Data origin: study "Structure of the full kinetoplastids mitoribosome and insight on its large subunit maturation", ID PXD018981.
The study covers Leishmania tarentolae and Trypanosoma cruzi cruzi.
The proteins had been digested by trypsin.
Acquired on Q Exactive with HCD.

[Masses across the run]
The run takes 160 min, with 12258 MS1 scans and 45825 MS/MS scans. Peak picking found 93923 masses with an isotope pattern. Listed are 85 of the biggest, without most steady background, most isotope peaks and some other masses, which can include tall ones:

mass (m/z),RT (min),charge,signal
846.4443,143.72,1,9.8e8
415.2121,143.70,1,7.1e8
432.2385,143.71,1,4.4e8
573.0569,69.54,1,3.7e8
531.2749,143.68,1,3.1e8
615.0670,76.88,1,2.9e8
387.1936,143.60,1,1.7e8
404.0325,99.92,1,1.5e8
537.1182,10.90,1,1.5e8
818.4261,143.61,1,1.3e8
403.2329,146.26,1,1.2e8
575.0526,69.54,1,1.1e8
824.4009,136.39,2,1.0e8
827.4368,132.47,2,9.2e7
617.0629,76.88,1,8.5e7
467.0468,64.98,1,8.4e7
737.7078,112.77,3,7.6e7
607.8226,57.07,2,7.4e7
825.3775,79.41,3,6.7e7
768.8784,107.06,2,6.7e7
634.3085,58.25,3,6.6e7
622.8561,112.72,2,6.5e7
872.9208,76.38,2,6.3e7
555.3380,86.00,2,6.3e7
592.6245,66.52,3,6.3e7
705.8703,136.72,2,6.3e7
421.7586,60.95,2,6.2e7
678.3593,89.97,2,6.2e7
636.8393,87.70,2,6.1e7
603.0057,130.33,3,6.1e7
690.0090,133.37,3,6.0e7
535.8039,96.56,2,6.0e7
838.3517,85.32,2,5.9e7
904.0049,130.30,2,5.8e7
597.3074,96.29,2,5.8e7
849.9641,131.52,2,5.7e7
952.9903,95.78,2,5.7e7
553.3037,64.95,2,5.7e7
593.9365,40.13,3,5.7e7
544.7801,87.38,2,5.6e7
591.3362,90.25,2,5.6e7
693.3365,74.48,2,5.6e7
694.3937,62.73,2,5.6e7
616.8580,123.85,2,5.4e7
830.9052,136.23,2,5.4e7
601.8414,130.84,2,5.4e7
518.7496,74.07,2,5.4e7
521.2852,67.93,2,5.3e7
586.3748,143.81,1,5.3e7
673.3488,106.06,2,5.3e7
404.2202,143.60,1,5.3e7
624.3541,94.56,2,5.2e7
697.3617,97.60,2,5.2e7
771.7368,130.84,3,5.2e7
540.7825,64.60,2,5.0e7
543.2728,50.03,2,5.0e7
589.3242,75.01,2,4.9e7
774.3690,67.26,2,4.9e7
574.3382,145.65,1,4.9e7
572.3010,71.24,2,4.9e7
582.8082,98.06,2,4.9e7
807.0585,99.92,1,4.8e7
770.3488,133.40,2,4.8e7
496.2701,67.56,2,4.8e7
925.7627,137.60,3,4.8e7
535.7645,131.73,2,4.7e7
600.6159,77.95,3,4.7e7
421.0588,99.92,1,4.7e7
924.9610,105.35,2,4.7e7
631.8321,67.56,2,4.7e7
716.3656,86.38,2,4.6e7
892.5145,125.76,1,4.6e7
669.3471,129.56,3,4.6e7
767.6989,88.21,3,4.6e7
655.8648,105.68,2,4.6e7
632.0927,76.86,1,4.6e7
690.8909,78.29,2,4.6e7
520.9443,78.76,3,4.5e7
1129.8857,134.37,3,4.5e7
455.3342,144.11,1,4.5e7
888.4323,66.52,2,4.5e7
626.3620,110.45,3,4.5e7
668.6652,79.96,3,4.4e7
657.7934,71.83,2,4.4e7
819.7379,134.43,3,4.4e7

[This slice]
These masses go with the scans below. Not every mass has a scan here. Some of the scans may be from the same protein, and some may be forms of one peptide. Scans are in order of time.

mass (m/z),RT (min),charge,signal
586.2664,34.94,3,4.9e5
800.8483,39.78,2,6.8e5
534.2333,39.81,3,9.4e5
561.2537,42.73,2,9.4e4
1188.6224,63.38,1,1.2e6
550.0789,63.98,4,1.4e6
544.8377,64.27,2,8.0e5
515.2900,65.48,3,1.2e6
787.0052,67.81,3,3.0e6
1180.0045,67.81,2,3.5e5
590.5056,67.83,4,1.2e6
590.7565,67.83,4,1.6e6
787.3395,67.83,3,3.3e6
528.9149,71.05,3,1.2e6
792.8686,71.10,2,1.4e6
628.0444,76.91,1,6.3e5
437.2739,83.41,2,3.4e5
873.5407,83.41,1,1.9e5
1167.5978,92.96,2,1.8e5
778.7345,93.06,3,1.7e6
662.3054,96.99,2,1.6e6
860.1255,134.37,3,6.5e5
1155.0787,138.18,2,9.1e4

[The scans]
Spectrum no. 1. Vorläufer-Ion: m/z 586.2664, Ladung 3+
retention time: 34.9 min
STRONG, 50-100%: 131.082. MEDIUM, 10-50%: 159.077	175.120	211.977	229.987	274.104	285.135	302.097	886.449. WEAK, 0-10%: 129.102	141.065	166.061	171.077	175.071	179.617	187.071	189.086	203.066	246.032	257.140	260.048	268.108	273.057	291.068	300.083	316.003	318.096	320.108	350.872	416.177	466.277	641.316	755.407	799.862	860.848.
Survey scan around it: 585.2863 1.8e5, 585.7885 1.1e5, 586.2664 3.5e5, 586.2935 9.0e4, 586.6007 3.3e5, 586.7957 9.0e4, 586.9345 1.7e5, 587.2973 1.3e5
Labelled peaks: 131.082 (a2), 141.065 (b2-H2O), 159.077 (b2), 175.071 (internal DS-CO), 175.120 (y1), 187.071 (internal AD), 203.066 (internal DS), 274.104 (b3), 300.083 (internal DSD-H2O), 318.096 (internal DSD), 641.316 (y10^2), 799.862 (y13^2)
Best candidate: SADSDEEAVEQHQRR
Match confidence: toss-up
Also possible: n/a

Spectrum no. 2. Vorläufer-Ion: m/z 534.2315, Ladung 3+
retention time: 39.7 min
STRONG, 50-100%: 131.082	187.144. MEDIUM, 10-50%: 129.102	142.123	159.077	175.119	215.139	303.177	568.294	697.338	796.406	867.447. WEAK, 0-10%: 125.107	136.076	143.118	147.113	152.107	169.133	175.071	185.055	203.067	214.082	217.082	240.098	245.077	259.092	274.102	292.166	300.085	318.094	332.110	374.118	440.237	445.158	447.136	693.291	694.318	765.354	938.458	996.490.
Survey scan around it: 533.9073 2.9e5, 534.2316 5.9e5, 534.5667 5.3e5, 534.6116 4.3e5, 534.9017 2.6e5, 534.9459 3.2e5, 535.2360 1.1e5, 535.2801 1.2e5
Labelled peaks: 131.082 (a2), 159.077 (b2), 175.071 (internal DS-CO), 175.119 (y1), 185.055 (internal DS-H2O), 203.067 (internal DS), 217.082 (internal DE-CO), 245.077 (internal DE), 259.092 (internal EE), 274.102 (b3), 300.085 (internal DSD-H2O), 303.177 (y2), 318.094 (internal DSD), 332.110 (internal SDE), 374.118 (internal DEE), 440.237 (y3), 445.158 (internal DEEA), 447.136 (internal DSDE), 568.294 (y4), 697.338 (y5), 796.406 (y6), 867.447 (y7), 996.490 (y8)
Best candidate: SADSDEEAVEQHQR
Match confidence: near certain
Also possible: n/a

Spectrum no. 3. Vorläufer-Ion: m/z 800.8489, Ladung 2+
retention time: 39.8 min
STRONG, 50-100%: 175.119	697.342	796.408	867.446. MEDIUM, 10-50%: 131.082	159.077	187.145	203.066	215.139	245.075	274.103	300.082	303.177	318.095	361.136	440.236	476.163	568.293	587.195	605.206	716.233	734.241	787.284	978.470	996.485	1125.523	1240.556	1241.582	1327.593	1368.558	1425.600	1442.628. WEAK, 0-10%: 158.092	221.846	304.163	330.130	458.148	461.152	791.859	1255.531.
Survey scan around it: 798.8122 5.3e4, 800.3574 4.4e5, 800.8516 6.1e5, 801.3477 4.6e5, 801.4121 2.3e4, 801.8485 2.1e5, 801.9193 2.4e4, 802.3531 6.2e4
Same neutral mass as scan 2, in a different charge state and at about the same time. The peaks in common include that scan's y1, y2, y3, y4, y5, y6, y7 and y8.
Labelled peaks: 131.082 (a2), 158.092 (y1-NH3), 159.077 (b2), 175.119 (y1), 203.066 (internal DS), 245.075 (internal DE), 274.103 (b3), 300.082 (internal DSD-H2O), 303.177 (y2), 318.095 (internal DSD), 330.130 (internal EEA), 361.136 (b4), 440.236 (y3), 458.148 (b5-H2O), 461.152 (internal SDEE), 476.163 (b5), 568.293 (y4), 587.195 (b6-H2O), 605.206 (b6), 697.342 (y5), 716.233 (b7-H2O), 734.241 (b7), 787.284 (b8-H2O), 796.408 (y6), 867.446 (y7), 978.470 (y8-H2O), 996.485 (y8), 1125.523 (y9), 1240.556 (y10), 1327.593 (y11), 1425.600 (y12-NH3), 1442.628 (y12)
Best candidate: SADSDEEAVEQHQR
Match confidence: near certain
Also possible: n/a

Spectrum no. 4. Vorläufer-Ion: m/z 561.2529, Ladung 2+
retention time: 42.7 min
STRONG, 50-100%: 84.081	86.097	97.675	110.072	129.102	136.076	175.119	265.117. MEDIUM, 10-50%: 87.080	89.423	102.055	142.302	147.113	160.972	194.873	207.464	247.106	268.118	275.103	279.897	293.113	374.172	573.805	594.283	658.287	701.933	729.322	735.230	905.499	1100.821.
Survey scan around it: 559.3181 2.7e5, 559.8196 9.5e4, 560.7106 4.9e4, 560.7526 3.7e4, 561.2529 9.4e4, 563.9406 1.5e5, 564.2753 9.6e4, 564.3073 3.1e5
Labelled peaks: nothing assigned
Best candidate: unknown

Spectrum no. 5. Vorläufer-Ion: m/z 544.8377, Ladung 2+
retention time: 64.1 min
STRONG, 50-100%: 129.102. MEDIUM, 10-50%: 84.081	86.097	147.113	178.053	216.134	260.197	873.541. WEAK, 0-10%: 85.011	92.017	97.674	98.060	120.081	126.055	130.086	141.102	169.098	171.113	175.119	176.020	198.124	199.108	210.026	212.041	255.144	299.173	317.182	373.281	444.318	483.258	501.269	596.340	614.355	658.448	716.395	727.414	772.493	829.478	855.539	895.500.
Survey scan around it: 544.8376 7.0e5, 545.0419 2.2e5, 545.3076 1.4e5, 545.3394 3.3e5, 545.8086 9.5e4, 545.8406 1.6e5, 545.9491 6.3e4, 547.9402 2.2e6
Labelled peaks: 84.081 (immonium K-NH3), 86.097 (immonium L/I), 129.102 (y1-H2O), 130.086 (y1-NH3), 147.113 (y1), 198.124 (b2-H2O), 199.108 (b2-NH3), 216.134 (b2), 260.197 (y2), 299.173 (b3-H2O), 317.182 (b3), 373.281 (y3), 444.318 (y4), 658.448 (y6), 716.395 (b7), 772.493 (y7), 829.478 (b8), 873.541 (y8)
Best candidate: SKTNLTAILK
Match confidence: near certain
Also possible: n/a

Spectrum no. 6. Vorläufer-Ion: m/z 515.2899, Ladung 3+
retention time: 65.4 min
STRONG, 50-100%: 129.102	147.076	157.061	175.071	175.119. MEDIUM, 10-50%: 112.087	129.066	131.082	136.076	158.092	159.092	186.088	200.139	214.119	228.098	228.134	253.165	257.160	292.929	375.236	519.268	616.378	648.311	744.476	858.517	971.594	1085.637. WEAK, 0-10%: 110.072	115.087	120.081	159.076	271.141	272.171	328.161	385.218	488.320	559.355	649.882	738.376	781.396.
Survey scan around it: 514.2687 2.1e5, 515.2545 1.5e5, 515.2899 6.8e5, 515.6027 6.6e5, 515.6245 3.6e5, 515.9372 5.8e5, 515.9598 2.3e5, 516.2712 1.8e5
Labelled peaks: 112.087 (immonium R-NH3), 129.066 (internal AG), 131.082 (internal SA-CO), 147.076 (a2), 157.061 (b2-H2O), 158.092 (y1-NH3), 159.076 (internal SA), 175.071 (b2), 175.119 (y1), 186.088 (internal AGG), 200.139 (internal NL-CO), 214.119 (internal VN), 228.098 (b3-H2O), 228.134 (internal NL), 257.160 (y2-NH3), 271.141 (internal GVN), 328.161 (internal GGVN), 375.236 (y3), 488.320 (y4), 559.355 (y5), 616.378 (y6), 649.882 (y13^2), 744.476 (y7), 858.517 (y8), 971.594 (y9), 1085.637 (y10)
Best candidate: SSAGGVNLNKGALTVR
Match confidence: near certain
Also possible: n/a

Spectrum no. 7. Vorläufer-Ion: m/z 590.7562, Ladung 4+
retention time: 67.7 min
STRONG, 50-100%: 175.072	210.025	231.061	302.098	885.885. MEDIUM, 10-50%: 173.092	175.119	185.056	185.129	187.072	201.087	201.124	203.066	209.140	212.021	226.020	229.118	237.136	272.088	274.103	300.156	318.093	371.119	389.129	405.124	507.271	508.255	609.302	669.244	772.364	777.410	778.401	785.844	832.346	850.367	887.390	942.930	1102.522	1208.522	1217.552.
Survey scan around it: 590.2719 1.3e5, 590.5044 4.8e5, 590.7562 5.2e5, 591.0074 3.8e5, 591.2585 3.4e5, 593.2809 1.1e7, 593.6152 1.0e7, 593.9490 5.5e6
Labelled peaks: 173.092 (internal AE-CO), 175.072 (b2), 175.119 (y1), 185.056 (internal SD-H2O), 185.129 (internal AL), 187.072 (internal DA), 201.087 (internal AE), 203.066 (internal SD), 231.061 (internal DD), 272.088 (b3-H2O), 300.156 (internal DAL), 302.098 (internal DDA), 318.093 (internal SDD), 389.129 (internal SDDA), 405.124 (b4), 508.255 (y4), 609.302 (y5), 772.364 (y6), 785.844 (y13^2), 850.367 (y14^2), 885.885 (y15^2), 887.390 (y7), 1102.522 (y9), 1217.552 (y10)
Best candidate: SSDDALAEESHDSKDYTTTMR with an M+1 precursor
Match confidence: near certain
Also possible: n/a

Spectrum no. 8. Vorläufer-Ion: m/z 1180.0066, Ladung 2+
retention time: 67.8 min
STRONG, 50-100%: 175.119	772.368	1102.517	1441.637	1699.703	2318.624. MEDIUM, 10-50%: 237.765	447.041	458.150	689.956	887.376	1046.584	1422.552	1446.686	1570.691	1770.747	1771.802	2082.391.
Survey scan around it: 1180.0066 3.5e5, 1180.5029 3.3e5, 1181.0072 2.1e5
Labelled peaks: 175.119 (y1), 458.150 (b5-H2O), 772.368 (y6), 887.376 (y7), 1102.517 (y9), 1441.637 (y12), 1570.691 (y13), 1699.703 (y14), 1770.747 (y15)
Best candidate: SSDDALAEESHDSKDYTTTMR
Match confidence: very likely
Also possible: n/a

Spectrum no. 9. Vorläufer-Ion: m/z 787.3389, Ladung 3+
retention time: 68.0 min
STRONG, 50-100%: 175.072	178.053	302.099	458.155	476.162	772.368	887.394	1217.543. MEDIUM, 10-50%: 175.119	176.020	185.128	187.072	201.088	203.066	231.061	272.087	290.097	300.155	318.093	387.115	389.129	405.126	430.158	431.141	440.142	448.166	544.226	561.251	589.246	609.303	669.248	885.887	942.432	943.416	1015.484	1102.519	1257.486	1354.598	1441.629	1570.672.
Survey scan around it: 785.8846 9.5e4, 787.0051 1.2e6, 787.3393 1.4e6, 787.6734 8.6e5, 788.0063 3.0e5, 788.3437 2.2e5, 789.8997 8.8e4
Labelled peaks: 175.072 (b2), 175.119 (y1), 185.128 (internal AL), 187.072 (internal DA), 201.088 (internal AE), 203.066 (internal SD), 231.061 (internal DD), 272.087 (b3-H2O), 290.097 (b3), 300.155 (internal DAL), 302.099 (internal DDA), 318.093 (internal SDD), 387.115 (b4-H2O), 389.129 (internal SDDA), 405.126 (b4), 448.166 (a5), 458.155 (b5-H2O), 476.162 (b5), 561.251 (a6), 589.246 (b6), 609.303 (y5), 772.368 (y6), 885.887 (y15^2), 887.394 (y7), 942.432 (y16^2), 1015.484 (y8), 1102.519 (y9), 1217.543 (y10), 1257.486 (b12), 1354.598 (y11), 1441.629 (y12), 1570.672 (y13)
Best candidate: SSDDALAEESHDSKDYTTTMR with an M+1 precursor
Match confidence: near certain
Also possible: n/a

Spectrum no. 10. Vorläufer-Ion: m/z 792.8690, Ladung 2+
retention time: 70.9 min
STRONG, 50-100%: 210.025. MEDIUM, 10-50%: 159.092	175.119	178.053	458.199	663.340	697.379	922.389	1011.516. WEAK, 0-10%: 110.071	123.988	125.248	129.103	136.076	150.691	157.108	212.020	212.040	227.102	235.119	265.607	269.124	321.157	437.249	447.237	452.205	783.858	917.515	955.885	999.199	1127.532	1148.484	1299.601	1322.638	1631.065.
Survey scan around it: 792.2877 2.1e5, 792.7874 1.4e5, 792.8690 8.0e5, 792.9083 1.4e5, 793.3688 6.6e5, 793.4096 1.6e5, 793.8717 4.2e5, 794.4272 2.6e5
Labelled peaks: 136.076 (immonium Y), 157.108 (y1-H2O), 175.119 (y1), 269.124 (b2-NH3), 321.157 (y2-NH3), 437.249 (y3), 458.199 (b4), 663.340 (y5), 783.858 (prec-H2O^2), 922.389 (b8), 1127.532 (y9), 1148.484 (b10), 1299.601 (y11)
Best candidate: ERGDSFTEPEVYR
Match confidence: very likely
Also possible: n/a

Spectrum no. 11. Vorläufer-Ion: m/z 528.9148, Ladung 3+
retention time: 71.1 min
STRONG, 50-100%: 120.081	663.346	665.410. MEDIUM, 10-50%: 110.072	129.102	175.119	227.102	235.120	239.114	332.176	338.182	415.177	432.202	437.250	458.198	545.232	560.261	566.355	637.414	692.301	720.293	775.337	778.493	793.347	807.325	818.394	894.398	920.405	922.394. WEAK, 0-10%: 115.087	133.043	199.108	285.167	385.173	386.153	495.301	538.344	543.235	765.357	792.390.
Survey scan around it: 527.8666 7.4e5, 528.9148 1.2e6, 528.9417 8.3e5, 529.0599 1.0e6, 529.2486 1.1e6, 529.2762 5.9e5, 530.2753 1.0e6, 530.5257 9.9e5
Same neutral mass as scan 10, in a different charge state and at about the same time. Shared peaks include that scan's b4, b8, y1, y3 and y5.
Labelled peaks: 120.081 (immonium F), 175.119 (y1), 199.108 (internal EP-CO), 227.102 (internal EP), 332.176 (y5^2), 338.182 (y2), 437.250 (y3), 458.198 (b4), 545.232 (b5), 663.346 (y5), 692.301 (b6), 765.357 (a7), 775.337 (b7-H2O), 792.390 (y6), 793.347 (b7), 894.398 (a8), 922.394 (b8)
Best candidate: ERGDSFTEPEVYR
Match confidence: near certain
Also possible: n/a
Probably co-isolated: RQPLAVLSC[+57.0215]QPC[+57.0215]R/3 at m/z 528.94, with 285.167 (b2), 432.202 (y3), 495.301 (b4), 560.261 (y4), 665.410 (b6), 720.293 (y5), 778.493 (b7), 807.325 (y6), 920.405 (y7)

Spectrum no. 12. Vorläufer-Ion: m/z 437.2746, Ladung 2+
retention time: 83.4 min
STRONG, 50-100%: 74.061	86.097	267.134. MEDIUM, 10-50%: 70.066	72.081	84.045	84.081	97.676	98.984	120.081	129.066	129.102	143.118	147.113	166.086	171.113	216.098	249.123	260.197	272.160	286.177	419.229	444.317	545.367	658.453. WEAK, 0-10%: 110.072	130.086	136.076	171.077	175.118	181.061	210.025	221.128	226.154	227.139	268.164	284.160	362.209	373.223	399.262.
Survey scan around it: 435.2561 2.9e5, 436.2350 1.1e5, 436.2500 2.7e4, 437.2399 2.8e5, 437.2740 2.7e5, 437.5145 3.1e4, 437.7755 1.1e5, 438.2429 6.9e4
Relative to scan 5, the neutral mass is about 215.13 Da lighter. The peaks in common include scan 5's y1, y2, y4 and y6.
Labelled peaks: 74.061 (a1), 84.081 (immonium K-NH3), 86.097 (immonium L/I), 129.102 (y1-H2O), 130.086 (y1-NH3), 147.113 (y1), 216.098 (b2), 260.197 (y2), 268.164 (internal LTA-H2O), 286.177 (internal LTA), 399.262 (internal LTAI), 444.317 (y4), 545.367 (y5), 658.453 (y6)
Best candidate: TNLTAILK
Match confidence: near certain
Also possible: n/a

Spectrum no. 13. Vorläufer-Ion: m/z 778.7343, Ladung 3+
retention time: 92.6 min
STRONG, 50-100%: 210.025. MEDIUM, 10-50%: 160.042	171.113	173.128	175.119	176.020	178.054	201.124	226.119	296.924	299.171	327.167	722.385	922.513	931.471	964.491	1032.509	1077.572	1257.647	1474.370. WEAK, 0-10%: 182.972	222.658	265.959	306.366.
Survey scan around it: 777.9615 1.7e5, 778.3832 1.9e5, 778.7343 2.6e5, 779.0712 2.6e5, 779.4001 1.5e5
Labelled peaks: 173.128 (a2), 175.119 (y1), 201.124 (b2), 299.171 (internal GQL), 327.167 (internal PQT), 722.385 (b7), 931.471 (y8), 964.491 (b10), 1032.509 (y9), 1077.572 (b11), 1257.647 (y11)
Best candidate: TVEALHAGGQLPQTPTEMQAVR
Match confidence: very likely
Also possible: n/a

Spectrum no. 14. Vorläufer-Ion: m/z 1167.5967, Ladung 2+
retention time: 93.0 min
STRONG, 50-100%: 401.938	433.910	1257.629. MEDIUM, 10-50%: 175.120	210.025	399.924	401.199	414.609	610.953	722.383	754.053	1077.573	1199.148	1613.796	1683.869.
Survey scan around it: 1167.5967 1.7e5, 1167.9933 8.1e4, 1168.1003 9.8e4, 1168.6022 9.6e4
The same neutral mass as scan 13, in a different charge state and at about the same time. Shared peaks include that scan's b7, b11, y1 and y11.
Labelled peaks: 175.120 (y1), 401.199 (b4), 722.383 (b7), 1077.573 (b11), 1257.629 (y11), 1683.869 (y16)
Best candidate: TVEALHAGGQLPQTPTEMQAVR
Match confidence: toss-up
Also possible: n/a

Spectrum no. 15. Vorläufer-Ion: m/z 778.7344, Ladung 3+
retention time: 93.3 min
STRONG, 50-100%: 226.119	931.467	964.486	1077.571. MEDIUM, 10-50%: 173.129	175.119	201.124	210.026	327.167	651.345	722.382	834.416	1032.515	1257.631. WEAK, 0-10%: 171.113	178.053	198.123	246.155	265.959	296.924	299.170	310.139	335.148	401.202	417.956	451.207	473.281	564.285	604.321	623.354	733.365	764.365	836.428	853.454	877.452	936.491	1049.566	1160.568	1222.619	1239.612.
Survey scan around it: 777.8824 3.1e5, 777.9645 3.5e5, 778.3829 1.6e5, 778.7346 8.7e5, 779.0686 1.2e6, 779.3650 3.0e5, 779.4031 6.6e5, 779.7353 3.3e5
Same precursor as scan 13. Recurring here: scan 13's b2, b7, b10, b11, y1, y8, y9 and y11.
Labelled peaks: 171.113 (internal AV), 173.129 (a2), 175.119 (y1), 198.123 (internal PQ-CO), 201.124 (b2), 226.119 (internal PQ), 299.170 (internal GQL), 327.167 (internal PQT), 401.202 (b4), 473.281 (y4), 604.321 (y5), 623.354 (a6), 651.345 (b6), 722.382 (b7), 733.365 (y6), 834.416 (y7), 836.428 (b9), 931.467 (y8), 936.491 (a10), 964.486 (b10), 1032.515 (y9), 1077.571 (b11), 1160.568 (y10), 1239.612 (y11-H2O), 1257.631 (y11)
Best candidate: TVEALHAGGQLPQTPTEMQAVR
Match confidence: near certain
Also possible: n/a

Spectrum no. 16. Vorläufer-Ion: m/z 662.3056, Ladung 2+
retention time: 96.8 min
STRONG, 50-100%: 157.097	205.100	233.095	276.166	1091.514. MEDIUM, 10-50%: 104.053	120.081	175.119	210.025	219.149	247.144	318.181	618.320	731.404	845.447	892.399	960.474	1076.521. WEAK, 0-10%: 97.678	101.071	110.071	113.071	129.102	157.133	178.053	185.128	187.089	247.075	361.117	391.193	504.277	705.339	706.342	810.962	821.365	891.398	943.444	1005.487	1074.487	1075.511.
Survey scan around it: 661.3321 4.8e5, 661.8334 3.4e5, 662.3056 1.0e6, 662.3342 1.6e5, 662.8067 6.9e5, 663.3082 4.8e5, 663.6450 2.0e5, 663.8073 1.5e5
Labelled peaks: 104.053 (immonium M), 175.119 (y1), 205.100 (a2), 233.095 (b2), 247.075 (internal MD), 276.166 (y2), 361.117 (internal MDN), 391.193 (y3), 504.277 (y4), 618.320 (y5), 731.404 (y6), 845.447 (y7), 943.444 (y8-NH3), 960.474 (y8), 1074.487 (y9-NH3), 1091.514 (y9)
Best candidate: TMMDNLNLDTR
Match confidence: near certain
Also possible: n/a

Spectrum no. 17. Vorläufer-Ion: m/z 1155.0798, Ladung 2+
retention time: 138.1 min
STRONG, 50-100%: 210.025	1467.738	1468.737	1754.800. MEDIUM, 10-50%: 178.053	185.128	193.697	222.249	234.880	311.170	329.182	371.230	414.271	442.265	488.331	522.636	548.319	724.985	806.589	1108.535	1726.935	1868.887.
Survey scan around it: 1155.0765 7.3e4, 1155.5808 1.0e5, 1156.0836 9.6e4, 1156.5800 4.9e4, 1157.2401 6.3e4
Labelled peaks: 185.128 (b2), 311.170 (b4-H2O), 329.182 (b4), 371.230 (internal LSGI), 414.271 (a5), 442.265 (b5), 548.319 (y4), 1467.738 (y11), 1468.737 (y11 iso1), 1754.800 (y14)
Best candidate: ALSGIIGDDPVYFYYSPYIR
Match confidence: very likely
Also possible: n/a

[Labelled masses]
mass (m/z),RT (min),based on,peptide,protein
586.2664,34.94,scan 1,SADSDEEAVEQHQRR (uncertain),"Uncharacterized protein (A0A640KCN8), if the peptide is right"
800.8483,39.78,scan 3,SADSDEEAVEQHQR,Uncharacterized protein (A0A640KCN8)
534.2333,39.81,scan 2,SADSDEEAVEQHQR,Uncharacterized protein (A0A640KCN8)
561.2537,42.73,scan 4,unknown,-
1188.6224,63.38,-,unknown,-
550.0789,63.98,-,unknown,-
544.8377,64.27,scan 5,SKTNLTAILK,Uncharacterized protein (A0A640KCN8)
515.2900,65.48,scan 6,SSAGGVNLNKGALTVR,Uncharacterized protein (A0A640KCN8)
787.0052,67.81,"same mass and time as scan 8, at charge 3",SSDDALAEESHDSKDYTTTMR,Uncharacterized protein (A0A640KCN8)
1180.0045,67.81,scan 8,SSDDALAEESHDSKDYTTTMR,Uncharacterized protein (A0A640KCN8)
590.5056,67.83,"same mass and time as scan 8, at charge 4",SSDDALAEESHDSKDYTTTMR,Uncharacterized protein (A0A640KCN8)
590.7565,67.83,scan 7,SSDDALAEESHDSKDYTTTMR with an M+1 precursor,Uncharacterized protein (A0A640KCN8)
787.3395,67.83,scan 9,SSDDALAEESHDSKDYTTTMR with an M+1 precursor,Uncharacterized protein (A0A640KCN8)
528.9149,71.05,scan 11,ERGDSFTEPEVYR,Uncharacterized protein (A0A640KCN8)
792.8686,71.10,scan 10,ERGDSFTEPEVYR,Uncharacterized protein (A0A640KCN8)
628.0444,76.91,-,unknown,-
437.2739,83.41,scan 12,TNLTAILK,Uncharacterized protein (A0A640KCN8)
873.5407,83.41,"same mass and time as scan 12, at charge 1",TNLTAILK,Uncharacterized protein (A0A640KCN8)
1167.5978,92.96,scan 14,TVEALHAGGQLPQTPTEMQAVR (uncertain),"Uncharacterized protein (A0A640KCN8), if the peptide is right"
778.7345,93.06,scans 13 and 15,TVEALHAGGQLPQTPTEMQAVR,Uncharacterized protein (A0A640KCN8)
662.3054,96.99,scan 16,TMMDNLNLDTR,Uncharacterized protein (A0A640KCN8)
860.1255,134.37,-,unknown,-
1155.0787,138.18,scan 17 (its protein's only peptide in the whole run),ALSGIIGDDPVYFYYSPYIR,"Phosphoglycerate mutase, putative (A0A640KS77) (rests on one peptide)"

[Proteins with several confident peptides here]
- Scans 2, 3, 5, 6, 7, 8, 9, 10, 11, 12, 13, 15 and 16: 8 peptides of Uncharacterized protein (LtaPh_1415400, A0A640KCN8). These scans cover residues 22-60, 76-129 and 164-177 of its 484 residues. Scans 1 and 14 may belong here too.